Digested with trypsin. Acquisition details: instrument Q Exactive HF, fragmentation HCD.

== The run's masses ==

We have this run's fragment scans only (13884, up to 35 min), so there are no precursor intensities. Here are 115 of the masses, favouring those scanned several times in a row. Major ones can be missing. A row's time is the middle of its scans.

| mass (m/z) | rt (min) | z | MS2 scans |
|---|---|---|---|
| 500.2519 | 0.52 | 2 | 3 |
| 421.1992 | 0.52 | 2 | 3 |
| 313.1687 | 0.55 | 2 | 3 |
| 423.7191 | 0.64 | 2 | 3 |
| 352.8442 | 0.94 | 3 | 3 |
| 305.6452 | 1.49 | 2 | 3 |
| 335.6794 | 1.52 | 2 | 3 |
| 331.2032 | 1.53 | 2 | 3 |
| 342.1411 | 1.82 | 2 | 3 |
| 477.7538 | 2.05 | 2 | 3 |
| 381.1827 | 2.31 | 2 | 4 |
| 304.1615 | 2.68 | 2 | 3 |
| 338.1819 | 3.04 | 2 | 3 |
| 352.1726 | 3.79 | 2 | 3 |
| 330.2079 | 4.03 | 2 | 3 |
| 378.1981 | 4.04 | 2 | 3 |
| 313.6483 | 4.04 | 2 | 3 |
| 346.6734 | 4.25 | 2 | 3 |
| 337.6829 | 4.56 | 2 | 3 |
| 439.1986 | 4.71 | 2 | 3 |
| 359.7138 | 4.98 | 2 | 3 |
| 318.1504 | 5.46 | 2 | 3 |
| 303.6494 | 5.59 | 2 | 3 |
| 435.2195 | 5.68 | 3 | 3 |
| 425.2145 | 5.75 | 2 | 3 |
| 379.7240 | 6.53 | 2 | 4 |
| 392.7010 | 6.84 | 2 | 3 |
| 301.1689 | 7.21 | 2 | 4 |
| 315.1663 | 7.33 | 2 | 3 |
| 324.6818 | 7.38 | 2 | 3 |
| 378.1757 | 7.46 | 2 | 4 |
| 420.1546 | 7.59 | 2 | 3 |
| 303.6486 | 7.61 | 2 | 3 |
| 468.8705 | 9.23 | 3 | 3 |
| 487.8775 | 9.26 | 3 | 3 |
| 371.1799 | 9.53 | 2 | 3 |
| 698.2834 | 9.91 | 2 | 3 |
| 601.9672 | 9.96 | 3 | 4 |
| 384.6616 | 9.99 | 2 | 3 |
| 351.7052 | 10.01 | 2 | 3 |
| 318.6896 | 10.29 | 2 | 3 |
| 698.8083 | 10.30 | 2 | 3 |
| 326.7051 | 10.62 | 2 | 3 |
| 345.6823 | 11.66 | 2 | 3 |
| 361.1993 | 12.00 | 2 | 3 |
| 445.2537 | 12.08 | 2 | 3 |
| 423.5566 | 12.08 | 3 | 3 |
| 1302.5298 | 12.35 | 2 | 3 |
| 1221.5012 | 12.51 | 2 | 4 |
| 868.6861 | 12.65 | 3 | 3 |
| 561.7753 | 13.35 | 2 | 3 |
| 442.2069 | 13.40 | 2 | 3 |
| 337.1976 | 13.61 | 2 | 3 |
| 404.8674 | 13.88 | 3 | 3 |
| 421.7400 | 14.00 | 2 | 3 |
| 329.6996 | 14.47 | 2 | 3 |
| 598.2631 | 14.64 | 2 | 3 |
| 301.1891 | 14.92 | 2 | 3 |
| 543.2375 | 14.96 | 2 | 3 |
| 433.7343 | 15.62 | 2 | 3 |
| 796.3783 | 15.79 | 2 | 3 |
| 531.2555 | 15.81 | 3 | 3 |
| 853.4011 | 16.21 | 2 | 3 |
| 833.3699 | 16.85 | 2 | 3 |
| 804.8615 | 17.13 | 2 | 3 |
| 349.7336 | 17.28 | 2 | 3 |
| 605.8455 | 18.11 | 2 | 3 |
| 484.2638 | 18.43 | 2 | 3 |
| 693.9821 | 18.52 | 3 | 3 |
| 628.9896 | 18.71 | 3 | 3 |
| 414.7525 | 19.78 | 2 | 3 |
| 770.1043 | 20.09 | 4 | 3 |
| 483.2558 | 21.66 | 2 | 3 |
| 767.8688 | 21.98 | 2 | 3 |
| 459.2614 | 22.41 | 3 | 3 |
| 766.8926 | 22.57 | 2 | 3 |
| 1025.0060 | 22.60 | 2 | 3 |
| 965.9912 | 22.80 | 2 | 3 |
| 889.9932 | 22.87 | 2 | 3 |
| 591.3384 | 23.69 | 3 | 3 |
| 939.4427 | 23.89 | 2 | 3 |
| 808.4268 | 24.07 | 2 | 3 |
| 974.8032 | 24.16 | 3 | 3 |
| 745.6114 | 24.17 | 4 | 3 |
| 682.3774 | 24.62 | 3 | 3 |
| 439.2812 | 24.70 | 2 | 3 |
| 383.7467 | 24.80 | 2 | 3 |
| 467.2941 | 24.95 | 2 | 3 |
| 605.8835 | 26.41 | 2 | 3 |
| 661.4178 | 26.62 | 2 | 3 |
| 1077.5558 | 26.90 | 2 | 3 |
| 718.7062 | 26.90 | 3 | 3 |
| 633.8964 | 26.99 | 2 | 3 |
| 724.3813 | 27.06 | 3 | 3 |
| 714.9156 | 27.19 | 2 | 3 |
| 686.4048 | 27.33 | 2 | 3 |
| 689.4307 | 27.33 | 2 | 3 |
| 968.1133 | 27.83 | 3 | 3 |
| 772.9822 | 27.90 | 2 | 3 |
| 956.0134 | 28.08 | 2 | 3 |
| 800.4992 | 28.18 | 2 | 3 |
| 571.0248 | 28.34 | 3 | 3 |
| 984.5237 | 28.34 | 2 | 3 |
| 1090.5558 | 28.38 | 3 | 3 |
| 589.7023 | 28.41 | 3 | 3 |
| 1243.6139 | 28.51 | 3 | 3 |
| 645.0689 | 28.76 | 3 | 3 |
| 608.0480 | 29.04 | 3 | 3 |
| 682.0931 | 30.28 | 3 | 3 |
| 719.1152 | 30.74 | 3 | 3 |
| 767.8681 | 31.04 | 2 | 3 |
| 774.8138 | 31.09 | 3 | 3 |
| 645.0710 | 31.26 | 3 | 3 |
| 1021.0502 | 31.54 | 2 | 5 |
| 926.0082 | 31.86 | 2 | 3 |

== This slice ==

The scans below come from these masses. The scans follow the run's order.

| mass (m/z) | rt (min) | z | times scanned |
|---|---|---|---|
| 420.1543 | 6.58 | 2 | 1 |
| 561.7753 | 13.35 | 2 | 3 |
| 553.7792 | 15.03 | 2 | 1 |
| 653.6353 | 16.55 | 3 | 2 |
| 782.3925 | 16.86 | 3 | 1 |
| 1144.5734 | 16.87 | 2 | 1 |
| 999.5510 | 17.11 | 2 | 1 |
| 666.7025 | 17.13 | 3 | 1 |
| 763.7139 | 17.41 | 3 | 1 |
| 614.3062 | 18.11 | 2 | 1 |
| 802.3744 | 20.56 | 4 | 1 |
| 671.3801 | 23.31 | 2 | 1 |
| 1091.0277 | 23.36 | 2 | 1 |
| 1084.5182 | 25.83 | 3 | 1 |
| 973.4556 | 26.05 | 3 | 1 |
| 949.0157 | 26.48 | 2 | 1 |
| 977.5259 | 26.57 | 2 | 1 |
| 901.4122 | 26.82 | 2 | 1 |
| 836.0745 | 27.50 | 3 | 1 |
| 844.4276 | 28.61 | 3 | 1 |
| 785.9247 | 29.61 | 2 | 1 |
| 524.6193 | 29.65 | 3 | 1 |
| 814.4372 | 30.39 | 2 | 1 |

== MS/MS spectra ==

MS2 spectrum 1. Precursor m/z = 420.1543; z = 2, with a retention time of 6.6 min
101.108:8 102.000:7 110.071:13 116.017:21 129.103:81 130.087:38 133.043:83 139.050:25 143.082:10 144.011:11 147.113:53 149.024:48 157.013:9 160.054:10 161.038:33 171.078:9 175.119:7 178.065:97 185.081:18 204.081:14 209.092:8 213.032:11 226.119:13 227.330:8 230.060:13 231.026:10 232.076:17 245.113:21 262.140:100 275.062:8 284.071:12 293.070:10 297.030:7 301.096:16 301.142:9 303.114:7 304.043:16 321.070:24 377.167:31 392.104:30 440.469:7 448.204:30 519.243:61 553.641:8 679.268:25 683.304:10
Top hit: C[Carbamidomethyl]C[Carbamidomethyl]AADDK
Confidence: confident
Other candidates: none
Ions assigned:
101.108 8 K immonium
102.000 7 none
110.071 13 none
116.017 21 none
129.103 81 y(1)-H2O
130.087 38 y(1)-NH3
133.043 83 a(1)
139.050 25 none
143.082 10 int. AA
144.011 11 none
147.113 53 y(1)
149.024 48 none
157.013 9 none
160.054 10 none
161.038 33 none
171.078 9 none
175.119 7 none
178.065 97 none
185.081 18 none
204.081 14 int. C[Carbamidomethyl]A-CO
209.092 8 none
213.032 11 none
226.119 13 none
227.330 8 none
230.060 13 none
231.026 10 none
232.076 17 int. C[Carbamidomethyl]A
245.113 21 y(2)-NH3
262.140 100 y(2)
275.062 8 none
284.071 12 none
293.070 10 a(2)
297.030 7 none
301.096 16 none
301.142 9 none
303.114 7 int. C[Carbamidomethyl]AA
304.043 16 none
321.070 24 b(2)
377.167 31 y(3)
392.104 30 b(3)
440.469 7 none
448.204 30 y(4)
519.243 61 y(5)
553.641 8 none
679.268 25 y(6)
683.304 10 none

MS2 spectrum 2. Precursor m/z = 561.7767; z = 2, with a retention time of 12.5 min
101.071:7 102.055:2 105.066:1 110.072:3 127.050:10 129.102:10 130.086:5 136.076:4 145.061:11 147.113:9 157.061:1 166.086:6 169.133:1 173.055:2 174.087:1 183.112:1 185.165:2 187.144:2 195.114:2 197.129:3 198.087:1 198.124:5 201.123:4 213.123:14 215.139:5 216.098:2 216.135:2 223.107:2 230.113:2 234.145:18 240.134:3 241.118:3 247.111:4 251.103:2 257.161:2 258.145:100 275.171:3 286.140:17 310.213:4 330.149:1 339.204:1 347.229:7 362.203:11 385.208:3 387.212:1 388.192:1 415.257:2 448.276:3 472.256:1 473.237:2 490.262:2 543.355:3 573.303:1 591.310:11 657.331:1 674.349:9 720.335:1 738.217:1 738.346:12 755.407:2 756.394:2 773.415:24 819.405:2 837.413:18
Top hit: [Carbamidomethyl]-DIVM[Oxidation]TQSQK
Confidence: likely
Other candidates: D[Carbamidomethyl]IVM[Oxidation]TQSQK [unlikely]
Same sequence; the site is what is uncertain.
Ions assigned (first sequence):
101.071 7 Q immonium
102.055 2 none
105.066 1 none
110.072 3 none
127.050 10 none
129.102 10 y(1)-H2O
130.086 5 y(1)-NH3
136.076 4 none
145.061 11 a(1)
147.113 9 y(1)
157.061 1 none
166.086 6 none
169.133 1 none
173.055 2 b(1)
174.087 1 none
183.112 1 none
185.165 2 none
187.144 2 none
195.114 2 none
197.129 3 none
198.087 1 int. QS-H2O
198.124 5 none
201.123 4 none
213.123 14 none
215.139 5 none
216.098 2 int. QS
216.135 2 none
223.107 2 none
230.113 2 int. TQ
234.145 18 none
240.134 3 none
241.118 3 none
247.111 4 int. VM[Oxidation]
251.103 2 none
257.161 2 y(2)-H2O
258.145 100 a(2)
275.171 3 y(2)
286.140 17 b(2)
310.213 4 none
330.149 1 none
339.204 1 none
347.229 7 none
362.203 11 y(3)
385.208 3 b(3)
387.212 1 none
388.192 1 none
415.257 2 none
448.276 3 none
472.256 1 y(4)-H2O
473.237 2 y(4)-NH3
490.262 2 y(4)
543.355 3 none
573.303 1 y(5)-H2O
591.310 11 y(5)
657.331 1 none
674.349 9 y(6)-CH4SO
720.335 1 y(6)-H2O
738.217 1 none
738.346 12 y(6)
755.407 2 none
756.394 2 none
773.415 24 y(7)-CH4SO
819.405 2 y(7)-H2O
837.413 18 y(7)

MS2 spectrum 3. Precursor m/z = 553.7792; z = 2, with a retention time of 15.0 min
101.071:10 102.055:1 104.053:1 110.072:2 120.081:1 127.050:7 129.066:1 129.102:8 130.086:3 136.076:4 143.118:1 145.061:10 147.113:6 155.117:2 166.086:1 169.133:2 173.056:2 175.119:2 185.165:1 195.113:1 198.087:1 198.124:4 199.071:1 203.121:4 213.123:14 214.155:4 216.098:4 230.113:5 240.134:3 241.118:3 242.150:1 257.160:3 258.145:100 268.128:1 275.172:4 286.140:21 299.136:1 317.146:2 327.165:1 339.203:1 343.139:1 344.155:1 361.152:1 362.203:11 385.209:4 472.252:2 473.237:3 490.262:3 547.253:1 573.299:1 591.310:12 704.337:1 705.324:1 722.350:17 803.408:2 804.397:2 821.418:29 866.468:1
Top hit: [Carbamidomethyl]-DIVMTQSQK
Confidence: likely
Other candidates: D[Carbamidomethyl]IVMTQSQK [unlikely]
Same sequence; the site is what is uncertain.
Ions assigned (first sequence):
101.071 10 Q immonium
102.055 1 none
104.053 1 M immonium
110.072 2 none
120.081 1 none
127.050 7 none
129.066 1 none
129.102 8 y(1)-H2O
130.086 3 y(1)-NH3
136.076 4 none
143.118 1 none
145.061 10 a(1)
147.113 6 y(1)
155.117 2 none
166.086 1 none
169.133 2 none
173.056 2 b(1)
175.119 2 none
185.165 1 none
195.113 1 none
198.087 1 int. QS-H2O
198.124 4 none
199.071 1 none
203.121 4 none
213.123 14 none
214.155 4 none
216.098 4 int. QS
230.113 5 int. TQ
240.134 3 none
241.118 3 none
242.150 1 none
257.160 3 y(2)-H2O
258.145 100 a(2)
268.128 1 b(2)-H2O
275.172 4 y(2)
286.140 21 b(2)
299.136 1 int. TQS-H2O
317.146 2 int. TQS
327.165 1 none
339.203 1 none
343.139 1 none
344.155 1 int. QSQ
361.152 1 int. MTQ
362.203 11 y(3)
385.209 4 b(3)
472.252 2 y(4)-H2O
473.237 3 y(4)-NH3
490.262 3 y(4)
547.253 1 none
573.299 1 y(5)-H2O
591.310 12 y(5)
704.337 1 y(6)-H2O
705.324 1 y(6)-NH3
722.350 17 y(6)
803.408 2 y(7)-H2O
804.397 2 y(7)-NH3
821.418 29 y(7)
866.468 1 none

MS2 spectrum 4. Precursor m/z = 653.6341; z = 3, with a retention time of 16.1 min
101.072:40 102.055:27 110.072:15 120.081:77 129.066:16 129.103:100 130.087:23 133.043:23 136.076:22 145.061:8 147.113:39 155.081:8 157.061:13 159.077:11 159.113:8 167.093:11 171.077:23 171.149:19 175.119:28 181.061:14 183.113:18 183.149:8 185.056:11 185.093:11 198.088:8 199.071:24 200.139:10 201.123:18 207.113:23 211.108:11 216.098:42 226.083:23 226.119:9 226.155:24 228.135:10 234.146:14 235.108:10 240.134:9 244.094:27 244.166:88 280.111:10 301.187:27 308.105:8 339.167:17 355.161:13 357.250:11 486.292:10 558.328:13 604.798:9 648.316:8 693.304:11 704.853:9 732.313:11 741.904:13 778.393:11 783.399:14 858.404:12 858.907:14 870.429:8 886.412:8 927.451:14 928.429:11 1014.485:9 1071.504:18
Top hit: NEC[Carbamidomethyl]FLSH[Carbamidomethyl]KDDSPDLPK
Confidence: possible
Other candidates: NEC[Carbamidomethyl]FLSHK[Carbamidomethyl]DDSPDLPK [unlikely]
Same sequence; the site is what is uncertain.
Ions assigned (first sequence):
101.072 40 none
102.055 27 E immonium
110.072 15 H immonium
120.081 77 F immonium
129.066 16 none
129.103 100 y(1)-H2O
130.087 23 y(1)-NH3
133.043 23 C(cam) immonium
136.076 22 none
145.061 8 none
147.113 39 y(1)
155.081 8 none
157.061 13 none
159.077 11 none
159.113 8 none
167.093 11 none
171.077 23 none
171.149 19 none
175.119 28 none
181.061 14 none
183.113 18 none
183.149 8 none
185.056 11 none
185.093 11 none
198.088 8 none
199.071 24 none
200.139 10 none
201.123 18 none
207.113 23 none
211.108 11 none
216.098 42 a(2)
226.083 23 b(2)-H2O
226.119 9 none
226.155 24 y(2)-H2O
228.135 10 none
234.146 14 none
235.108 10 none
240.134 9 none
244.094 27 b(2)
244.166 88 y(2)
280.111 10 none
301.187 27 none
308.105 8 none
339.167 17 none
355.161 13 none
357.250 11 y(3)
486.292 10 none
558.328 13 none
604.798 9 y(10)++
648.316 8 y(11)++
693.304 11 none
704.853 9 y(12)++
732.313 11 none
741.904 13 none
778.393 11 y(13)++
783.399 14 none
858.404 12 y(14)++
858.907 14 y(14)++ iso1
870.429 8 none
886.412 8 y(8)
927.451 14 none
928.429 11 none
1014.485 9 none
1071.504 18 none

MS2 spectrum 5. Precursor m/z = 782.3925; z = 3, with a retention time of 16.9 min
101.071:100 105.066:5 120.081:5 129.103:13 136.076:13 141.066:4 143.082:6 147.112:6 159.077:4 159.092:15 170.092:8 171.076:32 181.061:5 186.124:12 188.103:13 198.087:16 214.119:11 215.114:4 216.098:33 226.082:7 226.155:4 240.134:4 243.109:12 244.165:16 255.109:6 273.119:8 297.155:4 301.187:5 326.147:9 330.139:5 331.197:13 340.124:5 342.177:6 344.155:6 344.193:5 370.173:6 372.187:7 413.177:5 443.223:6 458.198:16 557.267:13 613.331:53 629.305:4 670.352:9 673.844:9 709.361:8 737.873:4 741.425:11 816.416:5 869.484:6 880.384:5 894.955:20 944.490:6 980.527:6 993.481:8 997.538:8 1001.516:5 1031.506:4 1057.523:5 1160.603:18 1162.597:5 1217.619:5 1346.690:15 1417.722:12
Top hit: [Carbamidomethyl]-ASQNVGTNVAWYQQKPGQSPK
Confidence: likely
Other candidates: none
Ions assigned:
101.071 100 a(1)
105.066 5 none
120.081 5 none
129.103 13 y(1)-H2O
136.076 13 Y immonium
141.066 4 int. GT-H2O
143.082 6 none
147.112 6 y(1)
159.077 4 int. GT
159.092 15 W immonium
170.092 8 none
171.076 32 none
181.061 5 none
186.124 12 int. NV-CO
188.103 13 a(2)
198.087 16 b(2)-H2O
214.119 11 int. NV
215.114 4 int. QN-CO
216.098 33 b(2)
226.082 7 none
226.155 4 y(2)-H2O
240.134 4 none
243.109 12 int. QN
244.165 16 y(2)
255.109 6 int. GTN-H2O
273.119 8 int. GTN
297.155 4 none
301.187 5 none
326.147 9 b(3)-H2O
330.139 5 int. SQN
331.197 13 y(3)
340.124 5 none
342.177 6 int. QNV
344.155 6 b(3)
344.193 5 none
370.173 6 int. PGQS
372.187 7 int. NVGT
413.177 5 none
443.223 6 none
458.198 16 b(4)
557.267 13 b(5)
613.331 53 y(6)
629.305 4 none
670.352 9 none
673.844 9 y(11)++
709.361 8 y(12)++
737.873 4 none
741.425 11 y(7)
816.416 5 none
869.484 6 y(8)
880.384 5 none
894.955 20 y(16)++
944.490 6 y(17)++
980.527 6 none
993.481 8 none
997.538 8 y(9)
1001.516 5 y(18)++
1031.506 4 none
1057.523 5 none
1160.603 18 y(10)
1162.597 5 none
1217.619 5 none
1346.690 15 y(11)
1417.722 12 y(12)

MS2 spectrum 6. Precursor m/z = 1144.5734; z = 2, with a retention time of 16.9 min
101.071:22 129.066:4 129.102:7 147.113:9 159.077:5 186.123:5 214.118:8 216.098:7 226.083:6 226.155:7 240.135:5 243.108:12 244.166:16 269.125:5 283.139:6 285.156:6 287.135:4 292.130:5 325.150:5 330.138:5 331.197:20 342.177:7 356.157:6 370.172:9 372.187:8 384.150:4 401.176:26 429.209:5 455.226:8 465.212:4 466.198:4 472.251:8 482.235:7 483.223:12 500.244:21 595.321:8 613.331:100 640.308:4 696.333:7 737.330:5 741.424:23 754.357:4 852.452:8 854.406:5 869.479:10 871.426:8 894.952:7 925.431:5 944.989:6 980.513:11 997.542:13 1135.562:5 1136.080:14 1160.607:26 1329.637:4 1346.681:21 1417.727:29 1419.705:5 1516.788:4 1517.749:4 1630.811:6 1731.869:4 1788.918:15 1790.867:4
Top hit: ASQNVGTNVAWYQQKPGQSPK
Confidence: confident
Other candidates: none
Ions assigned:
101.071 22 Q immonium
129.066 4 none
129.102 7 y(1)-H2O
147.113 9 y(1)
159.077 5 b(2)
186.123 5 int. NV-CO
214.118 8 int. NV
216.098 7 int. SQ
226.083 6 none
226.155 7 y(2)-H2O
240.135 5 none
243.108 12 int. QN
244.166 16 y(2)
269.125 5 b(3)-H2O
283.139 6 int. PGQ
285.156 6 int. NVA
287.135 4 b(3)
292.130 5 int. YQ
325.150 5 none
330.138 5 int. SQN
331.197 20 y(3)
342.177 7 int. QNV
356.157 6 none
370.172 9 int. PGQS
372.187 8 int. NVGT
384.150 4 b(4)-NH3
401.176 26 b(4)
429.209 5 int. SQNV
455.226 8 none
465.212 4 none
466.198 4 none
472.251 8 a(5)
482.235 7 b(5)-H2O
483.223 12 b(5)-NH3
500.244 21 b(5)
595.321 8 y(6)-H2O
613.331 100 y(6)
640.308 4 b(7)-H2O
696.333 7 none
737.330 5 none
741.424 23 y(7)
754.357 4 b(8)-H2O
852.452 8 y(8)-NH3
854.406 5 b(9)-NH3
869.479 10 y(8)
871.426 8 b(9)
894.952 7 y(16)++
925.431 5 b(10)-NH3
944.989 6 none
980.513 11 y(9)-NH3
997.542 13 y(9)
1135.562 5 parent-H2O++
1136.080 14 none
1160.607 26 y(10)
1329.637 4 y(11)-NH3
1346.681 21 y(11)
1417.727 29 y(12)
1419.705 5 none
1516.788 4 y(13)
1517.749 4 none
1630.811 6 y(14)
1731.869 4 y(15)
1788.918 15 y(16)
1790.867 4 none

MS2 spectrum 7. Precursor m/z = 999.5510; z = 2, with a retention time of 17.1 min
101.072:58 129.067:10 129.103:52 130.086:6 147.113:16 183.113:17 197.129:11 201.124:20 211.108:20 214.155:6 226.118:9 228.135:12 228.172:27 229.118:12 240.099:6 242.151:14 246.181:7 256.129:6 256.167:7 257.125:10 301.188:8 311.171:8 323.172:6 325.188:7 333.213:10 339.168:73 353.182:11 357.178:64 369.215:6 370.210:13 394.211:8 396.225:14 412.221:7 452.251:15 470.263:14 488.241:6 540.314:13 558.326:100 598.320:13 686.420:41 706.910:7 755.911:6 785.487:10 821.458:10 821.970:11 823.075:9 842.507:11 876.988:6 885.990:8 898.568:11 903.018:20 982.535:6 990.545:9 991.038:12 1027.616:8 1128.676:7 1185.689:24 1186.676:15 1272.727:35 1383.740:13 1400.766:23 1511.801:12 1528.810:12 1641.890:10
Top hit: EVQLQQSGTELVKPGASVK
Confidence: likely
Other candidates: none
Ions assigned:
101.072 58 Q immonium
129.067 10 int. GA
129.103 52 y(1)-H2O
130.086 6 y(1)-NH3
147.113 16 y(1)
183.113 17 none
197.129 11 none
201.124 20 a(2)
211.108 20 b(2)-H2O
214.155 6 int. QL-CO
226.118 9 int. PGA
228.135 12 int. VQ
228.172 27 y(2)-H2O
229.118 12 b(2)
240.099 6 none
242.151 14 int. QL
246.181 7 y(2)
256.129 6 none
256.167 7 none
257.125 10 int. QQ
301.188 8 none
311.171 8 none
323.172 6 none
325.188 7 none
333.213 10 y(3)
339.168 73 b(3)-H2O
353.182 11 none
357.178 64 b(3)
369.215 6 none
370.210 13 int. QLQ
394.211 8 none
396.225 14 none
412.221 7 int. PGASV
452.251 15 b(4)-H2O
470.263 14 b(4)
488.241 6 none
540.314 13 y(6)-H2O
558.326 100 y(6)
598.320 13 b(5)
686.420 41 y(7)
706.910 7 none
755.911 6 y(15)-H2O++
785.487 10 y(8)
821.458 10 y(16)++
821.970 11 none
823.075 9 none
842.507 11 none
876.988 6 y(17)-NH3++
885.990 8 none
898.568 11 y(9)
903.018 20 none
982.535 6 none
990.545 9 parent-H2O++
991.038 12 parent-NH3++
1027.616 8 y(10)
1128.676 7 y(11)
1185.689 24 y(12)
1186.676 15 none
1272.727 35 y(13)
1383.740 13 y(14)-NH3
1400.766 23 y(14)
1511.801 12 y(15)-NH3
1528.810 12 y(15)
1641.890 10 y(16)

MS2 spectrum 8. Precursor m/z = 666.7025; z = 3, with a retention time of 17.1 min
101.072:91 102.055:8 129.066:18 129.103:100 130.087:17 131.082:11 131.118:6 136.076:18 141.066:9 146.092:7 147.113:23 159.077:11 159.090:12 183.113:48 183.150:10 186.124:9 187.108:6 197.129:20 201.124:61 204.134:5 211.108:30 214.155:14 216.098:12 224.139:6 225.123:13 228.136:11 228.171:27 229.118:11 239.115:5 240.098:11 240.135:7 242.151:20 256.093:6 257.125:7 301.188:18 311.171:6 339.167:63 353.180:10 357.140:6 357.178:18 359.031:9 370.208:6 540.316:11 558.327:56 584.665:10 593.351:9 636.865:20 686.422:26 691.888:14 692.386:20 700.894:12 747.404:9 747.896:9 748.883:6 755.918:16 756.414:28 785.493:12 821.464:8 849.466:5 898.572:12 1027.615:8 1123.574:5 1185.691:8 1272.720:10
Top hit: EVQLQQSGTELVKPGASVK
Confidence: likely
Other candidates: none
Ions assigned:
101.072 91 Q immonium
102.055 8 a(1)
129.066 18 int. GA
129.103 100 y(1)-H2O
130.087 17 y(1)-NH3
131.082 11 int. GT-CO
131.118 6 none
136.076 18 none
141.066 9 int. GT-H2O
146.092 7 none
147.113 23 y(1)
159.077 11 int. GT
159.090 12 none
183.113 48 none
183.150 10 none
186.124 9 none
187.108 6 int. SV
197.129 20 none
201.124 61 a(2)
204.134 5 none
211.108 30 b(2)-H2O
214.155 14 int. QL-CO
216.098 12 int. QS
224.139 6 none
225.123 13 none
228.136 11 int. VQ
228.171 27 y(2)-H2O
229.118 11 b(2)
239.115 5 none
240.098 11 none
240.135 7 none
242.151 20 int. QL
256.093 6 none
257.125 7 int. QQ
301.188 18 none
311.171 6 none
339.167 63 b(3)-H2O
353.180 10 none
357.140 6 none
357.178 18 b(3)
359.031 9 none
370.208 6 int. QLQ
540.316 11 y(6)-H2O
558.327 56 y(6)
584.665 10 none
593.351 9 y(12)++
636.865 20 y(13)++
686.422 26 y(7)
691.888 14 y(14)-H2O++
692.386 20 y(14)-NH3++
700.894 12 y(14)++
747.404 9 none
747.896 9 none
748.883 6 none
755.918 16 y(15)-H2O++
756.414 28 y(15)-NH3++
785.493 12 y(8)
821.464 8 y(16)++
849.466 5 none
898.572 12 y(9)
1027.615 8 y(10)
1123.574 5 none
1185.691 8 y(12)
1272.720 10 y(13)

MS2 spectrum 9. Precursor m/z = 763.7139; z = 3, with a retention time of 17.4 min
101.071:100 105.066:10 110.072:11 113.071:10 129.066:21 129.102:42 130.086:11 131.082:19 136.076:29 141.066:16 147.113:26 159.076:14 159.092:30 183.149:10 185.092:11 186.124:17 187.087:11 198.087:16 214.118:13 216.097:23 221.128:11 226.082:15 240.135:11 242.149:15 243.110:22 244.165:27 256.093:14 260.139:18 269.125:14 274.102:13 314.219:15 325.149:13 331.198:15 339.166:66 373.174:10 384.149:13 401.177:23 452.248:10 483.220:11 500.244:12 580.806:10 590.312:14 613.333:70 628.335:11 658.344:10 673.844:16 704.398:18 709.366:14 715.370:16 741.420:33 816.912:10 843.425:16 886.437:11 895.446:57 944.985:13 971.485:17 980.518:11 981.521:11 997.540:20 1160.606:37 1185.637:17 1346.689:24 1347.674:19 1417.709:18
Against scan 6, this peptide measures about 0.99 Da heavier. Shared peaks include that scan's y(2), y(3), y(6), y(7), y(9), y(10), y(11) and y(12). Shifted by that mass, divided by the ion's charge: that scan's y(16)++ to 895.446.
Top hit: ASQNVGTN[Deamidated]VAWYQQKPGQSPK
Confidence: probable
Other candidates: none
Ions assigned:
101.071 100 Q immonium
105.066 10 none
110.072 11 none
113.071 10 none
129.066 21 none
129.102 42 y(1)-H2O
130.086 11 y(1)-NH3
131.082 19 a(2)
136.076 29 Y immonium
141.066 16 b(2)-H2O
147.113 26 y(1)
159.076 14 b(2)
159.092 30 W immonium
183.149 10 none
185.092 11 int. SP
186.124 17 int. NV-CO
187.087 11 none
198.087 16 int. SQ-H2O
214.118 13 int. NV
216.097 23 int. SQ
221.128 11 y(4)-H2O++
226.082 15 none
240.135 11 none
242.149 15 none
243.110 22 int. QN
244.165 27 y(2)
256.093 14 int. GTN[Deamidated]-H2O
260.139 18 none
269.125 14 b(3)-H2O
274.102 13 int. GTN[Deamidated]
314.219 15 none
325.149 13 none
331.198 15 y(3)
339.166 66 none
373.174 10 int. VGTN[Deamidated]
384.149 13 b(4)-NH3
401.177 23 b(4)
452.248 10 none
483.220 11 b(5)-NH3
500.244 12 b(5)
580.806 10 y(10)++
590.312 14 none
613.333 70 y(6)
628.335 11 none
658.344 10 none
673.844 16 y(11)++
704.398 18 none
709.366 14 y(12)++
715.370 16 none
741.420 33 y(7)
816.912 10 none
843.425 16 none
886.437 11 y(16)-H2O++
895.446 57 y(16)++
944.985 13 y(17)++
971.485 17 none
980.518 11 y(9)-NH3
981.521 11 y(9)-NH3 iso1
997.540 20 y(9)
1160.606 37 y(10)
1185.637 17 none
1346.689 24 y(11)
1347.674 19 none
1417.709 18 y(12)

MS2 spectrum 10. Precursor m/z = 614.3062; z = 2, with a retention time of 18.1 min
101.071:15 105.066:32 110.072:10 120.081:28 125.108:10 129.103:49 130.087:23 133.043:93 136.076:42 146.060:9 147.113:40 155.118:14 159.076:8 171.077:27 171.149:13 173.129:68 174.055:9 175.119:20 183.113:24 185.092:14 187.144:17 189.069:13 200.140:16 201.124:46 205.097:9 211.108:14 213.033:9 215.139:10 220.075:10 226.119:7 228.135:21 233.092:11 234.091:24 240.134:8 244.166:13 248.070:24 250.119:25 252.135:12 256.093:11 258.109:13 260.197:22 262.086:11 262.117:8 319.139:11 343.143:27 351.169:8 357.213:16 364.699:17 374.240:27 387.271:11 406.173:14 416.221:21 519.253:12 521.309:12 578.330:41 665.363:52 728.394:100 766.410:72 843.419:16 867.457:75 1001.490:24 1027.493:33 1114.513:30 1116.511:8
Top hit: LSC[Carbamidomethyl]TTSGFNIK
Confidence: likely
Other candidates: none
Ions assigned:
101.071 15 none
105.066 32 none
110.072 10 none
120.081 28 F immonium
125.108 10 none
129.103 49 y(1)-H2O
130.087 23 y(1)-NH3
133.043 93 C(cam) immonium
136.076 42 none
146.060 9 none
147.113 40 y(1)
155.118 14 none
159.076 8 none
171.077 27 none
171.149 13 none
173.129 68 a(2)
174.055 9 none
175.119 20 none
183.113 24 b(2)-H2O
185.092 14 none
187.144 17 none
189.069 13 none
200.140 16 int. NI-CO
201.124 46 b(2)
205.097 9 int. GF
211.108 14 none
213.033 9 none
215.139 10 none
220.075 10 int. SC[Carbamidomethyl]-CO
226.119 7 none
228.135 21 int. NI
233.092 11 none
234.091 24 int. C[Carbamidomethyl]T-CO
240.134 8 none
244.166 13 none
248.070 24 int. SC[Carbamidomethyl]
250.119 25 none
252.135 12 none
256.093 11 none
258.109 13 none
260.197 22 y(2)
262.086 11 int. C[Carbamidomethyl]T
262.117 8 int. FN
319.139 11 int. GFN
343.143 27 b(3)-H2O
351.169 8 none
357.213 16 y(3)-NH3
364.699 17 none
374.240 27 y(3)
387.271 11 none
406.173 14 int. SGFN
416.221 21 none
519.253 12 none
521.309 12 y(4)
578.330 41 y(5)
665.363 52 y(6)
728.394 100 none
766.410 72 y(7)
843.419 16 none
867.457 75 y(8)
1001.490 24 none
1027.493 33 y(9)
1114.513 30 y(10)
1116.511 8 none

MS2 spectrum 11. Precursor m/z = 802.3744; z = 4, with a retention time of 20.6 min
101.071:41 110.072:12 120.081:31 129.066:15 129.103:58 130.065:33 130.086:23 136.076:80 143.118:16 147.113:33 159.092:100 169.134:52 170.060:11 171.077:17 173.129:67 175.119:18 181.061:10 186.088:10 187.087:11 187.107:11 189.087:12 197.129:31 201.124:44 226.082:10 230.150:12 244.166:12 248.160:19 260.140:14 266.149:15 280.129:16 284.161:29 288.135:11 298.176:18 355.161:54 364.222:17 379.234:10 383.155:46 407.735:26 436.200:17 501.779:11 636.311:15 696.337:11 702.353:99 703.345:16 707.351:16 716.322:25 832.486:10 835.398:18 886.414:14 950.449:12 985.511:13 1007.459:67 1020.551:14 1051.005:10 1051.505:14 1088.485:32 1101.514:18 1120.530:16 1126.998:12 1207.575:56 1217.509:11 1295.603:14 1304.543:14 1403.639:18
Top hit: LTVDTSSSTAYM[Oxidation]QLSSLTSEDSAVYFC[Carbamidomethyl]AR
Confidence: possible
Other candidates: none
Ions assigned:
101.071 41 Q immonium
110.072 12 none
120.081 31 F immonium
129.066 15 none
129.103 58 none
130.065 33 none
130.086 23 none
136.076 80 Y immonium
143.118 16 none
147.113 33 none
159.092 100 none
169.134 52 none
170.060 11 none
171.077 17 none
173.129 67 none
175.119 18 y(1)
181.061 10 none
186.088 10 none
187.087 11 none
187.107 11 none
189.087 12 none
197.129 31 b(2)-H2O
201.124 44 none
226.082 10 none
230.150 12 none
244.166 12 none
248.160 19 none
260.140 14 none
266.149 15 none
280.129 16 none
284.161 29 none
288.135 11 none
298.176 18 none
355.161 54 none
364.222 17 none
379.234 10 none
383.155 46 none
407.735 26 none
436.200 17 none
501.779 11 none
636.311 15 none
696.337 11 none
702.353 99 none
703.345 16 none
707.351 16 none
716.322 25 y(5)
832.486 10 none
835.398 18 none
886.414 14 y(7)
950.449 12 none
985.511 13 none
1007.459 67 none
1020.551 14 none
1051.005 10 none
1051.505 14 none
1088.485 32 y(9)
1101.514 18 none
1120.530 16 none
1126.998 12 none
1207.575 56 none
1217.509 11 y(10)
1295.603 14 none
1304.543 14 y(11)
1403.639 18 none

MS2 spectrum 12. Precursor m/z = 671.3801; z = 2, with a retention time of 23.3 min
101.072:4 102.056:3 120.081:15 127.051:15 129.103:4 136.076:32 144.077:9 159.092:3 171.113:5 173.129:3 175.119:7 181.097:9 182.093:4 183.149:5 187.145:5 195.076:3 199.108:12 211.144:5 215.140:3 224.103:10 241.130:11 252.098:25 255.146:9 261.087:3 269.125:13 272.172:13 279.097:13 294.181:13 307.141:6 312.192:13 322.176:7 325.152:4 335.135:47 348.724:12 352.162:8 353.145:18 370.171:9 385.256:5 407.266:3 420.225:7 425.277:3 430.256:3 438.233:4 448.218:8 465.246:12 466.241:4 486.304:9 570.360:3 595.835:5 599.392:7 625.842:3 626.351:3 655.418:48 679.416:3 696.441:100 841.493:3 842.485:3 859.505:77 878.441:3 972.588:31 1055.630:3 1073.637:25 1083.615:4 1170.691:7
Top hit: [Carbamidomethyl]-NPTIYPLTLPR
Confidence: likely
Other candidates: none
Ions assigned:
101.072 4 none
102.056 3 none
120.081 15 none
127.051 15 none
129.103 4 none
136.076 32 Y immonium
144.077 9 a(1)
159.092 3 none
171.113 5 int. PT-CO
173.129 3 none
175.119 7 y(1)
181.097 9 int. PT-H2O
182.093 4 none
183.149 5 int. PL-CO
187.145 5 int. TI-CO
195.076 3 none
199.108 12 int. PT
211.144 5 int. PL
215.140 3 int. TI
224.103 10 none
241.130 11 a(2)
252.098 25 b(2)-NH3
255.146 9 y(2)-NH3
261.087 3 none
269.125 13 b(2)
272.172 13 y(2)
279.097 13 none
294.181 13 int. PTI-H2O
307.141 6 none
312.192 13 int. PTI
322.176 7 none
325.152 4 none
335.135 47 none
348.724 12 y(6)++
352.162 8 b(3)-H2O
353.145 18 b(3)-NH3
370.171 9 b(3)
385.256 5 y(3)
407.266 3 none
420.225 7 none
425.277 3 int. PLTL
430.256 3 y(7)++
438.233 4 none
448.218 8 none
465.246 12 b(4)-H2O
466.241 4 none
486.304 9 y(4)
570.360 3 none
595.835 5 none
599.392 7 y(5)
625.842 3 none
626.351 3 none
655.418 48 none
679.416 3 y(6)-NH3
696.441 100 y(6)
841.493 3 y(7)-H2O
842.485 3 y(7)-NH3
859.505 77 y(7)
878.441 3 none
972.588 31 y(8)
1055.630 3 y(9)-H2O
1073.637 25 y(9)
1083.615 4 none
1170.691 7 y(10)

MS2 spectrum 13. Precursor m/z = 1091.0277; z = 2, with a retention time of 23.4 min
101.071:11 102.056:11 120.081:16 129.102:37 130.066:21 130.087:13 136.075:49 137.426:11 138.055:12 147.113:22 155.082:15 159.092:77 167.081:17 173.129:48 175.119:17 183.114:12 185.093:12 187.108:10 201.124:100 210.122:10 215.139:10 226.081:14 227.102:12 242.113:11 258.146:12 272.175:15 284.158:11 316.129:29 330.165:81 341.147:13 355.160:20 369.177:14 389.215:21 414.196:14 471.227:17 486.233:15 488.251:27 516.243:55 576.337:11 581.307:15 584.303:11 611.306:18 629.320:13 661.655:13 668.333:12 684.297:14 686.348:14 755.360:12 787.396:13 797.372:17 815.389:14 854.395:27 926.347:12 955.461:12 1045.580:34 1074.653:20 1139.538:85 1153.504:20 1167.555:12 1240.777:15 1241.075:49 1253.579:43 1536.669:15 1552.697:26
Top hit: SLEWIGEINPSTGGTSYNQK
Confidence: confident
Other candidates: none
Ions assigned:
101.071 11 Q immonium
102.056 11 E immonium
120.081 16 none
129.102 37 y(1)-H2O
130.066 21 none
130.087 13 y(1)-NH3
136.075 49 Y immonium
137.426 11 none
138.055 12 none
147.113 22 y(1)
155.082 15 none
159.092 77 W immonium
167.081 17 int. PS-H2O
173.129 48 a(2)
175.119 17 none
183.114 12 b(2)-H2O
185.093 12 int. PS
187.108 10 none
201.124 100 b(2)
210.122 10 none
215.139 10 none
226.081 14 none
227.102 12 none
242.113 11 none
258.146 12 y(2)-NH3
272.175 15 none
284.158 11 none
316.129 29 int. EW
330.165 81 b(3)
341.147 13 none
355.160 20 none
369.177 14 none
389.215 21 y(3)
414.196 14 int. GEIN
471.227 17 none
486.233 15 int. EWIG
488.251 27 a(4)
516.243 55 b(4)
576.337 11 none
581.307 15 none
584.303 11 none
611.306 18 none
629.320 13 b(5)
661.655 13 none
668.333 12 b(6)-H2O
684.297 14 none
686.348 14 b(6)
755.360 12 none
787.396 13 a(7)
797.372 17 y(7)
815.389 14 b(7)
854.395 27 y(8)
926.347 12 none
955.461 12 y(9)
1045.580 34 none
1074.653 20 none
1139.538 85 y(11)
1153.504 20 none
1167.555 12 none
1240.777 15 none
1241.075 49 none
1253.579 43 y(12)
1536.669 15 none
1552.697 26 y(15)

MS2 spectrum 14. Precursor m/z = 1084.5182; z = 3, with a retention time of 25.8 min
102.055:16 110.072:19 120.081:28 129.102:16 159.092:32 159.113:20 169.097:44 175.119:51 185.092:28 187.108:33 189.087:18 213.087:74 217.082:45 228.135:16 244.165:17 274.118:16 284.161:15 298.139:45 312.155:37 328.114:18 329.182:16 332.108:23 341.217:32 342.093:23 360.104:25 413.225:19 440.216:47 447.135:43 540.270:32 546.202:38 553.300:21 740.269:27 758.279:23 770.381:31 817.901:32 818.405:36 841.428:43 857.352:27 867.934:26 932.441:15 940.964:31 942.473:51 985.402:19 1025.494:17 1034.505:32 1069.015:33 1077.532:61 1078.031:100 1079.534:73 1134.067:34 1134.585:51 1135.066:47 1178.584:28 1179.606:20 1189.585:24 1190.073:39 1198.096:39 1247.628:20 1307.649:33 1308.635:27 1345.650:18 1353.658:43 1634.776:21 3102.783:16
Top hit: VSEDDPDVQISWFVNNVEVHTAQTQTHR
Confidence: confident
Other candidates: none
Ions assigned:
102.055 16 E immonium
110.072 19 H immonium
120.081 28 F immonium
129.102 16 none
159.092 32 W immonium
159.113 20 a(2)
169.097 44 b(2)-H2O
175.119 51 y(1)
185.092 28 int. DP-CO
187.108 33 b(2)
189.087 18 int. SE-CO
213.087 74 int. DP
217.082 45 int. SE
228.135 16 int. VQ
244.165 17 none
274.118 16 int. SW
284.161 15 none
298.139 45 b(3)-H2O
312.155 37 int. PDV
328.114 18 int. DDP
329.182 16 int. QIS
332.108 23 int. SED
341.217 32 int. VQI
342.093 23 int. EDD-H2O
360.104 25 int. EDD
413.225 19 y(3)
440.216 47 int. PDVQ
447.135 43 int. SEDD
540.270 32 y(9)++
546.202 38 b(5)
553.300 21 int. PDVQI
740.269 27 b(7)-H2O
758.279 23 b(7)
770.381 31 y(6)
817.901 32 y(14)++
818.405 36 y(14)++ iso1
841.428 43 y(7)
857.352 27 b(8)
867.934 26 none
932.441 15 y(16)-NH3++
940.964 31 y(16)++
942.473 51 y(8)
985.402 19 b(9)
1025.494 17 y(17)-NH3++
1034.505 32 none
1069.015 33 y(18)-NH3++
1077.532 61 y(18)++
1078.031 100 y(18)++ iso1
1079.534 73 y(9)
1134.067 34 y(19)++
1134.585 51 none
1135.066 47 none
1178.584 28 y(10)
1179.606 20 none
1189.585 24 y(20)-NH3++
1190.073 39 none
1198.096 39 y(20)++
1247.628 20 y(21)++
1307.649 33 y(11)
1308.635 27 none
1345.650 18 none
1353.658 43 y(23)++
1634.776 21 y(14)
3102.783 16 none

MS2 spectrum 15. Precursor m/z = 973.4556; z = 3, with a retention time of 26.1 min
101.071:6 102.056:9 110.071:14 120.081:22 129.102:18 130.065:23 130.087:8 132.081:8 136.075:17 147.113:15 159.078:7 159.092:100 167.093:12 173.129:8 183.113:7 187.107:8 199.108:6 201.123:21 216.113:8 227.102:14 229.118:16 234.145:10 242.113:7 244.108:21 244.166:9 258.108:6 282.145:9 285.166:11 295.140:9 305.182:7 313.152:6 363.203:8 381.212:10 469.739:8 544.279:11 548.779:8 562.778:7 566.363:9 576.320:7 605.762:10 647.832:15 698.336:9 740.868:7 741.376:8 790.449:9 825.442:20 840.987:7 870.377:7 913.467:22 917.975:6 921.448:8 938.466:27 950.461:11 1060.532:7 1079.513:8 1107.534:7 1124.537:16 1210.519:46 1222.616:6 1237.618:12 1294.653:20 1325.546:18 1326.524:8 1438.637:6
Top hit: QRPEQGLEWIGWIDPENGDTEYASK
Confidence: confident
Other candidates: none
Ions assigned:
101.071 6 a(1)
102.056 9 E immonium
110.071 14 none
120.081 22 none
129.102 18 y(1)-H2O
130.065 23 none
130.087 8 y(1)-NH3
132.081 8 none
136.075 17 Y immonium
147.113 15 y(1)
159.078 7 none
159.092 100 W immonium
167.093 12 none
173.129 8 none
183.113 7 none
187.107 8 none
199.108 6 int. PE-CO
201.123 21 int. ID-CO
216.113 8 int. GW-CO
227.102 14 int. PE
229.118 16 int. ID
234.145 10 y(2)
242.113 7 none
244.108 21 int. GW
244.166 9 none
258.108 6 int. EQ
282.145 9 none
285.166 11 b(2)
295.140 9 none
305.182 7 y(3)
313.152 6 none
363.203 8 none
381.212 10 none
469.739 8 b(8)++
544.279 11 none
548.779 8 none
562.778 7 b(9)++
566.363 9 none
576.320 7 none
605.762 10 y(11)++
647.832 15 b(11)++
698.336 9 y(6)
740.868 7 b(12)++
741.376 8 b(12)++ iso1
790.449 9 none
825.442 20 none
840.987 7 none
870.377 7 y(8)
913.467 22 none
917.975 6 none
921.448 8 b(8)-NH3
938.466 27 b(8)
950.461 11 none
1060.532 7 none
1079.513 8 none
1107.534 7 none
1124.537 16 b(9)
1210.519 46 y(11)
1222.616 6 none
1237.618 12 b(10)
1294.653 20 b(11)
1325.546 18 y(12)
1326.524 8 none
1438.637 6 y(13)

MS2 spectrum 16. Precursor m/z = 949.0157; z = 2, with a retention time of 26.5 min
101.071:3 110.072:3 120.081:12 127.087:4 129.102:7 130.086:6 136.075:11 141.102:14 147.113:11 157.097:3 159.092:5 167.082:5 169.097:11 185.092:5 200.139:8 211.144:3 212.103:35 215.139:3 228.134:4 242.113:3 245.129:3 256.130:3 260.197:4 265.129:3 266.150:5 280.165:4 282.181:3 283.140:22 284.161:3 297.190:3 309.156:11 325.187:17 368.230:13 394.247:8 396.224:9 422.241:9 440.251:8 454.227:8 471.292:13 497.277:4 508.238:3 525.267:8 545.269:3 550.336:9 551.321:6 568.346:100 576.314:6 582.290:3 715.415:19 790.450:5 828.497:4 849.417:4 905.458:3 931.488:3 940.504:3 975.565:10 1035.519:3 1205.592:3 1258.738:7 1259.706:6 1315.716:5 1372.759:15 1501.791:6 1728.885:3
Top hit: APNLEGGPSVFIFPPNIK
Confidence: confident
Other candidates: none
Ions assigned:
101.071 3 none
110.072 3 none
120.081 12 F immonium
127.087 4 none
129.102 7 y(1)-H2O
130.086 6 y(1)-NH3
136.075 11 none
141.102 14 a(2)
147.113 11 y(1)
157.097 3 int. PS-CO
159.092 5 none
167.082 5 int. PS-H2O
169.097 11 b(2)
185.092 5 int. PS
200.139 8 int. NL-CO
211.144 3 none
212.103 35 int. PN
215.139 3 none
228.134 4 int. NL
242.113 3 int. GPS
245.129 3 int. FP
256.130 3 none
260.197 4 y(2)
265.129 3 b(3)-H2O
266.150 5 int. PSV-H2O
280.165 4 none
282.181 3 none
283.140 22 b(3)
284.161 3 int. PSV
297.190 3 none
309.156 11 int. PPN
325.187 17 int. PNL
368.230 13 a(4)
394.247 8 none
396.224 9 b(4)
422.241 9 int. PPNI
440.251 8 none
454.227 8 int. PNLE
471.292 13 y(4)
497.277 4 none
508.238 3 b(5)-NH3
525.267 8 b(5)
545.269 3 none
550.336 9 none
551.321 6 y(5)-NH3
568.346 100 y(5)
576.314 6 none
582.290 3 b(6)
715.415 19 y(6)
790.450 5 none
828.497 4 y(7)
849.417 4 none
905.458 3 none
931.488 3 none
940.504 3 parent-NH3++
975.565 10 y(8)
1035.519 3 none
1205.592 3 none
1258.738 7 none
1259.706 6 none
1315.716 5 none
1372.759 15 y(13)
1501.791 6 none
1728.885 3 none

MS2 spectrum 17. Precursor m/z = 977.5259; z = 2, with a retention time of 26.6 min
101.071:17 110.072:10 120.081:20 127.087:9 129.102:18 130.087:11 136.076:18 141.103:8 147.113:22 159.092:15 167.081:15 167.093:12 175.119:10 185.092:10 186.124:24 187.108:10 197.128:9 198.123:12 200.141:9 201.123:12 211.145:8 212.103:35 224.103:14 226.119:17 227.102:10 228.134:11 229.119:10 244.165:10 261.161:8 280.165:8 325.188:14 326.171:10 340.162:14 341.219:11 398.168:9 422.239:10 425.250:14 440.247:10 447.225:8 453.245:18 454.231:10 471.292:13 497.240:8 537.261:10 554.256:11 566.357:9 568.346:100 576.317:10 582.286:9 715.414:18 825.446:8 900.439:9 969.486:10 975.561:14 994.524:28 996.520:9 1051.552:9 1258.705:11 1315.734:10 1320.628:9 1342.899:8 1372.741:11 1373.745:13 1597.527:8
Against scan 16, the neutral mass is about 57.02 Da heavier. Recurring here: that scan's y(1), y(4), y(5), y(6) and y(8). Moved by the same mass: scan 16's b(2) to 226.119, b(3) to 340.162, b(4) to 453.245, b(5) to 582.286.
Top hit: [Carbamidomethyl]-APNLEGGPSVFIFPPNIK
Confidence: likely
Other candidates: none
Ions assigned:
101.071 17 a(1)
110.072 10 none
120.081 20 F immonium
127.087 9 none
129.102 18 y(1)-H2O
130.087 11 y(1)-NH3
136.076 18 none
141.103 8 none
147.113 22 y(1)
159.092 15 none
167.081 15 none
167.093 12 none
175.119 10 none
185.092 10 none
186.124 24 none
187.108 10 none
197.128 9 none
198.123 12 a(2)
200.141 9 none
201.123 12 none
211.145 8 none
212.103 35 int. GGP
224.103 14 none
226.119 17 b(2)
227.102 10 none
228.134 11 none
229.119 10 none
244.165 10 none
261.161 8 none
280.165 8 none
325.188 14 int. PNL
326.171 10 none
340.162 14 b(3)
341.219 11 none
398.168 9 none
422.239 10 int. PPNI
425.250 14 a(4)
440.247 10 none
447.225 8 none
453.245 18 b(4)
454.231 10 int. PNLE
471.292 13 y(4)
497.240 8 none
537.261 10 none
554.256 11 none
566.357 9 none
568.346 100 y(5)
576.317 10 none
582.286 9 b(5)
715.414 18 y(6)
825.446 8 none
900.439 9 none
969.486 10 none
975.561 14 y(8)
994.524 28 none
996.520 9 none
1051.552 9 none
1258.705 11 y(11)
1315.734 10 y(12)
1320.628 9 none
1342.899 8 none
1372.741 11 none
1373.745 13 none
1597.527 8 none

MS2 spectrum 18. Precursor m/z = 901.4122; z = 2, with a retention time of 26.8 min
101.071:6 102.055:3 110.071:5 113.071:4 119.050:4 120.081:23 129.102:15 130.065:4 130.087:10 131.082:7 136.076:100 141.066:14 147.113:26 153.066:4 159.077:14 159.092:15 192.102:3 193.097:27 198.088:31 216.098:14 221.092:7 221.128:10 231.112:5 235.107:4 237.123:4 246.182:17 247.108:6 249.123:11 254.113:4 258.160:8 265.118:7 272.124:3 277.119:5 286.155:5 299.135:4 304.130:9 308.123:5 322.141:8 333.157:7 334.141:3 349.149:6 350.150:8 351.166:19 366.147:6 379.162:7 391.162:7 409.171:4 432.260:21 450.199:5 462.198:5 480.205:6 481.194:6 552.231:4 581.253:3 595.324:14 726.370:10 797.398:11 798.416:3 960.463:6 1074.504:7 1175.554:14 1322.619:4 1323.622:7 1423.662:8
Top hit: ASGYTFTDHIM[Dioxidation]NWVK
Confidence: probable
Other candidates: none
Ions assigned:
101.071 6 none
102.055 3 none
110.071 5 H immonium
113.071 4 none
119.050 4 none
120.081 23 F immonium
129.102 15 y(1)-H2O
130.065 4 none
130.087 10 y(1)-NH3
131.082 7 a(2)
136.076 100 Y immonium
141.066 14 b(2)-H2O
147.113 26 y(1)
153.066 4 none
159.077 14 b(2)
159.092 15 W immonium
192.102 3 none
193.097 27 int. GY-CO
198.088 31 b(3)-H2O
216.098 14 b(3)
221.092 7 int. GY
221.128 10 int. TF-CO
231.112 5 int. TF-H2O
235.107 4 none
237.123 4 int. YT-CO
246.182 17 y(2)
247.108 6 int. YT-H2O
249.123 11 int. TF
254.113 4 none
258.160 8 int. WV-CO
265.118 7 int. YT
272.124 3 none
277.119 5 none
286.155 5 int. WV
299.135 4 none
304.130 9 int. GYT-H2O
308.123 5 int. SGY
322.141 8 int. GYT
333.157 7 none
334.141 3 none
349.149 6 none
350.150 8 none
351.166 19 a(4)
366.147 6 none
379.162 7 b(4)
391.162 7 int. IM[Dioxidation]N
409.171 4 int. SGYT
432.260 21 y(3)
450.199 5 none
462.198 5 b(5)-H2O
480.205 6 b(5)
481.194 6 none
552.231 4 none
581.253 3 none
595.324 14 none
726.370 10 none
797.398 11 none
798.416 3 none
960.463 6 none
1074.504 7 y(8)
1175.554 14 y(9)
1322.619 4 y(10)
1323.622 7 none
1423.662 8 y(11)

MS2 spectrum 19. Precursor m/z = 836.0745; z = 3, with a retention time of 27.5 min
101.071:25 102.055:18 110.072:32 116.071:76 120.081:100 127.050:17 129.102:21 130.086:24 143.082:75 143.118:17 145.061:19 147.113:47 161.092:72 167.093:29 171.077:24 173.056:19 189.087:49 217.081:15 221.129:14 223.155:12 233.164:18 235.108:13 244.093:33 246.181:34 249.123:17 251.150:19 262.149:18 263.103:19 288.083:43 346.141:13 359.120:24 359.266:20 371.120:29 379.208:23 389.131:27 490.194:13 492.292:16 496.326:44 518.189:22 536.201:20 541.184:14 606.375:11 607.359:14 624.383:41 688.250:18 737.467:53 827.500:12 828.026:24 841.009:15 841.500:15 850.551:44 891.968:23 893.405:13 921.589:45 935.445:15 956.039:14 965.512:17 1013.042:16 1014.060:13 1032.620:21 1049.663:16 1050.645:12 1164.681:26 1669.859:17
Top hit: STN[Deamidated]GDTFLGGEDFDQALLQHIVK
Confidence: probable
Other candidates: none
Ions assigned:
101.071 25 Q immonium
102.055 18 E immonium
110.072 32 H immonium
116.071 76 none
120.081 100 F immonium
127.050 17 none
129.102 21 y(1)-H2O
130.086 24 y(1)-NH3
143.082 75 none
143.118 17 none
145.061 19 int. N[Deamidated]G-CO
147.113 47 y(1)
161.092 72 a(2)
167.093 29 none
171.077 24 b(2)-H2O
173.056 19 int. N[Deamidated]G
189.087 49 b(2)
217.081 15 int. TN[Deamidated]
221.129 14 int. TF-CO
223.155 12 int. HI-CO
233.164 18 none
235.108 13 int. DF-CO
244.093 33 int. DQ
246.181 34 y(2)
249.123 17 int. TF
251.150 19 int. HI
262.149 18 none
263.103 19 int. DF
288.083 43 int. N[Deamidated]GD
346.141 13 none
359.120 24 int. GGED
359.266 20 y(3)
371.120 29 none
379.208 23 int. LQH
389.131 27 int. TN[Deamidated]GD
490.194 13 none
492.292 16 int. LLQH
496.326 44 y(4)
518.189 22 none
536.201 20 none
541.184 14 none
606.375 11 none
607.359 14 y(5)-NH3
624.383 41 y(5)
688.250 18 none
737.467 53 y(6)
827.500 12 none
828.026 24 none
841.009 15 none
841.500 15 none
850.551 44 y(7)
891.968 23 y(16)++
893.405 13 none
921.589 45 y(8)
935.445 15 none
956.039 14 none
965.512 17 y(17)++
1013.042 16 none
1014.060 13 none
1032.620 21 y(9)-NH3
1049.663 16 none
1050.645 12 none
1164.681 26 y(10)
1669.859 17 y(15)

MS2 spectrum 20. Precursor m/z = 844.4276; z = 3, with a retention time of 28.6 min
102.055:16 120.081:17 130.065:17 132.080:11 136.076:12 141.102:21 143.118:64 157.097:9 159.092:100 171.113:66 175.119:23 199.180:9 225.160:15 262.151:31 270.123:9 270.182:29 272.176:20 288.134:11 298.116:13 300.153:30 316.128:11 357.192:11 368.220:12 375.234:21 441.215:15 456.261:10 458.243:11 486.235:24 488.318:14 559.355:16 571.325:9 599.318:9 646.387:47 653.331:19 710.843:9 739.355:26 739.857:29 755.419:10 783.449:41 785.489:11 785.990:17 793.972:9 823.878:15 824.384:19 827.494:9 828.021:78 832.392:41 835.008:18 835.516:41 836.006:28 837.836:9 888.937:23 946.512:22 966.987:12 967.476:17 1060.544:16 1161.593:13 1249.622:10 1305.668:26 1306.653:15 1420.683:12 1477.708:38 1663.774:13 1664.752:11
Top hit: GLEWLGVIWGDGSTNYHSALISR
Confidence: confident
Other candidates: none
Ions assigned:
102.055 16 E immonium
120.081 17 none
130.065 17 none
132.080 11 none
136.076 12 Y immonium
141.102 21 none
143.118 64 a(2)
157.097 9 int. GV
159.092 100 W immonium
171.113 66 b(2)
175.119 23 y(1)
199.180 9 none
225.160 15 none
262.151 31 y(2)
270.123 9 none
270.182 29 int. LGV
272.176 20 none
288.134 11 int. EW-CO
298.116 13 int. EW-H2O
300.153 30 b(3)
316.128 11 int. EW
357.192 11 int. WLG
368.220 12 none
375.234 21 y(3)
441.215 15 none
456.261 10 int. WLGV
458.243 11 a(4)
486.235 24 b(4)
488.318 14 y(4)
559.355 16 y(5)
571.325 9 a(5)
599.318 9 b(5)
646.387 47 y(6)
653.331 19 y(12)++
710.843 9 y(13)++
739.355 26 y(14)++
739.857 29 y(14)++ iso1
755.419 10 b(7)
783.449 41 y(7)
785.489 11 none
785.990 17 none
793.972 9 none
823.878 15 y(15)-NH3++
824.384 19 y(15)-NH3++ iso1
827.494 9 none
828.021 78 none
832.392 41 y(15)++
835.008 18 none
835.516 41 none
836.006 28 none
837.836 9 none
888.937 23 y(16)++
946.512 22 y(8)
966.987 12 y(18)++
967.476 17 none
1060.544 16 y(9)
1161.593 13 y(10)
1249.622 10 none
1305.668 26 y(12)
1306.653 15 none
1420.683 12 y(13)
1477.708 38 y(14)
1663.774 13 y(15)
1664.752 11 none

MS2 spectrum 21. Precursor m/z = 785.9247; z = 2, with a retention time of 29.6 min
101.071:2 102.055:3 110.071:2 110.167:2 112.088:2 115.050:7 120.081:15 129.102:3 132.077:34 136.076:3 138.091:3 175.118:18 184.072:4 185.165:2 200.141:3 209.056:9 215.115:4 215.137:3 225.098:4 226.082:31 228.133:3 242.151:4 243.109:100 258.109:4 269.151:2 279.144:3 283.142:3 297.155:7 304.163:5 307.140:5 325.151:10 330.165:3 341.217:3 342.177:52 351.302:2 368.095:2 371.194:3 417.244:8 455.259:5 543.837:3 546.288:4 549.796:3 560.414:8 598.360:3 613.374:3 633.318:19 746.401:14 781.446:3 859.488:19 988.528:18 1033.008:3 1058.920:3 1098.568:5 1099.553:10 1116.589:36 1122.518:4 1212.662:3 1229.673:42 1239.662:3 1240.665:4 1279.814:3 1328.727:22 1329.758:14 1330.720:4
Top hit: NQVLQELISELER
Confidence: confident
Other candidates: none
Ions assigned:
101.071 2 Q immonium
102.055 3 E immonium
110.071 2 none
110.167 2 none
112.088 2 R-NH3 immonium
115.050 7 none
120.081 15 none
129.102 3 none
132.077 34 none
136.076 3 none
138.091 3 none
175.118 18 y(1)
184.072 4 none
185.165 2 none
200.141 3 int. QV-CO
209.056 9 none
215.115 4 a(2)
215.137 3 none
225.098 4 b(2)-H2O
226.082 31 b(2)-NH3
228.133 3 int. QV
242.151 4 int. LQ
243.109 100 b(2)
258.109 4 int. QE
269.151 2 none
279.144 3 none
283.142 3 none
297.155 7 none
304.163 5 y(2)
307.140 5 none
325.151 10 b(3)-NH3
330.165 3 int. ISE
341.217 3 int. QVL
342.177 52 b(3)
351.302 2 none
368.095 2 none
371.194 3 int. LQE
417.244 8 y(3)
455.259 5 b(4)
543.837 3 none
546.288 4 y(4)
549.796 3 y(9)-H2O++
560.414 8 none
598.360 3 none
613.374 3 none
633.318 19 y(5)
746.401 14 y(6)
781.446 3 none
859.488 19 y(7)
988.528 18 y(8)
1033.008 3 none
1058.920 3 none
1098.568 5 y(9)-H2O
1099.553 10 y(9)-NH3
1116.589 36 y(9)
1122.518 4 none
1212.662 3 none
1229.673 42 y(10)
1239.662 3 none
1240.665 4 none
1279.814 3 none
1328.727 22 y(11)
1329.758 14 none
1330.720 4 none

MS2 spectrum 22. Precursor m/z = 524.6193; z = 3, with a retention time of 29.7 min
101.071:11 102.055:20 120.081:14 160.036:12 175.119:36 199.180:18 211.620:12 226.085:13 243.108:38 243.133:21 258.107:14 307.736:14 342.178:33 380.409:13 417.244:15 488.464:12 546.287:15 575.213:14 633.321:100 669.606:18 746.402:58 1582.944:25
Top hit: NQVLQELISELER as its M+1 isotope
Confidence: confident
Other candidates: none
Ions assigned:
101.071 11 Q immonium
102.055 20 E immonium
120.081 14 none
160.036 12 none
175.119 36 y(1)
199.180 18 none
211.620 12 none
226.085 13 b(2)-NH3
243.108 38 b(2)
243.133 21 int. EL
258.107 14 int. QE
307.736 14 none
342.178 33 b(3)
380.409 13 none
417.244 15 y(3)
488.464 12 none
546.287 15 y(4)
575.213 14 none
633.321 100 y(5)
669.606 18 none
746.402 58 y(6)
1582.944 25 none

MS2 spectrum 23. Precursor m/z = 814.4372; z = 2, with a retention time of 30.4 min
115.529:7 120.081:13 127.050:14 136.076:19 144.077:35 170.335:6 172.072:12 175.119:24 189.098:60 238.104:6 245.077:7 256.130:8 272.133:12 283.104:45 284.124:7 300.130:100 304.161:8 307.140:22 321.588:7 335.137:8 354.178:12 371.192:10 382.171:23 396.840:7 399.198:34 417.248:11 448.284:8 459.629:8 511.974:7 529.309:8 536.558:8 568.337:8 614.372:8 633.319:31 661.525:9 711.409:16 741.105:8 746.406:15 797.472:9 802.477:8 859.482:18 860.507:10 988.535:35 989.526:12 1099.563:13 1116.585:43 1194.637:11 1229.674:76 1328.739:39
Compared with scan 21, this peptide measures about 57.02 Da heavier. Recurring here: that scan's y(3), y(5), y(6), y(7), y(8), y(9), y(10) and y(11). Shifted by that mass: scan 21's b(2) to 300.130, b(3) to 399.198.
Top hit: [Carbamidomethyl]-NQVLQELISELER
Confidence: likely
Other candidates: none
Ions assigned:
115.529 7 none
120.081 13 none
127.050 14 none
136.076 19 none
144.077 35 a(1)
170.335 6 none
172.072 12 b(1)
175.119 24 y(1)
189.098 60 none
238.104 6 none
245.077 7 none
256.130 8 none
272.133 12 a(2)
283.104 45 b(2)-NH3
284.124 7 none
300.130 100 b(2)
304.161 8 y(2)
307.140 22 none
321.588 7 none
335.137 8 none
354.178 12 none
371.192 10 int. LQE
382.171 23 b(3)-NH3
396.840 7 none
399.198 34 b(3)
417.248 11 y(3)
448.284 8 none
459.629 8 none
511.974 7 none
529.309 8 none
536.558 8 none
568.337 8 none
614.372 8 none
633.319 31 y(5)
661.525 9 none
711.409 16 none
741.105 8 none
746.406 15 y(6)
797.472 9 none
802.477 8 none
859.482 18 y(7)
860.507 10 none
988.535 35 y(8)
989.526 12 none
1099.563 13 y(9)-NH3
1116.585 43 y(9)
1194.637 11 none
1229.674 76 y(10)
1328.739 39 y(11)

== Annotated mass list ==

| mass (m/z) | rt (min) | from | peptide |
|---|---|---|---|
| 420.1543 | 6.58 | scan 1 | C[Carbamidomethyl]C[Carbamidomethyl]AADDK |
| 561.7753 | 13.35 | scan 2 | [Carbamidomethyl]-DIVM[Oxidation]TQSQK (site uncertain) |
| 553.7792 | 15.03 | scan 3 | [Carbamidomethyl]-DIVMTQSQK (site uncertain) |
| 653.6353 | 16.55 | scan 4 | NEC[Carbamidomethyl]FLSH[Carbamidomethyl]KDDSPDLPK (uncertain) |
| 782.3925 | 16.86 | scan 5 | [Carbamidomethyl]-ASQNVGTNVAWYQQKPGQSPK (uncertain) |
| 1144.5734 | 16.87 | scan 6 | ASQNVGTNVAWYQQKPGQSPK |
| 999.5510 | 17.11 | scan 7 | EVQLQQSGTELVKPGASVK (uncertain) |
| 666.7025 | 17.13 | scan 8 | EVQLQQSGTELVKPGASVK (uncertain) |
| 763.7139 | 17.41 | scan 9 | ASQNVGTN[Deamidated]VAWYQQKPGQSPK |
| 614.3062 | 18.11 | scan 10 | LSC[Carbamidomethyl]TTSGFNIK (uncertain) |
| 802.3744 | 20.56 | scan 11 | LTVDTSSSTAYM[Oxidation]QLSSLTSEDSAVYFC[Carbamidomethyl]AR (uncertain) |
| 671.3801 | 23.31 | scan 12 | [Carbamidomethyl]-NPTIYPLTLPR (uncertain) |
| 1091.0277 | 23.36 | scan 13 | SLEWIGEINPSTGGTSYNQK |
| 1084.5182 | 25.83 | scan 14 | VSEDDPDVQISWFVNNVEVHTAQTQTHR |
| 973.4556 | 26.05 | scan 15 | QRPEQGLEWIGWIDPENGDTEYASK |
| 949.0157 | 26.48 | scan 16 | APNLEGGPSVFIFPPNIK |
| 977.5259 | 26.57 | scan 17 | [Carbamidomethyl]-APNLEGGPSVFIFPPNIK (uncertain) |
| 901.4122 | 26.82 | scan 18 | ASGYTFTDHIM[Dioxidation]NWVK |
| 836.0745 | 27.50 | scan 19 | STN[Deamidated]GDTFLGGEDFDQALLQHIVK |
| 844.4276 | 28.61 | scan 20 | GLEWLGVIWGDGSTNYHSALISR |
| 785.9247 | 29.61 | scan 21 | NQVLQELISELER |
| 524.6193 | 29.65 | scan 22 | NQVLQELISELER as its M+1 isotope |
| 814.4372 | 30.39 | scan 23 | [Carbamidomethyl]-NQVLQELISELER (uncertain) |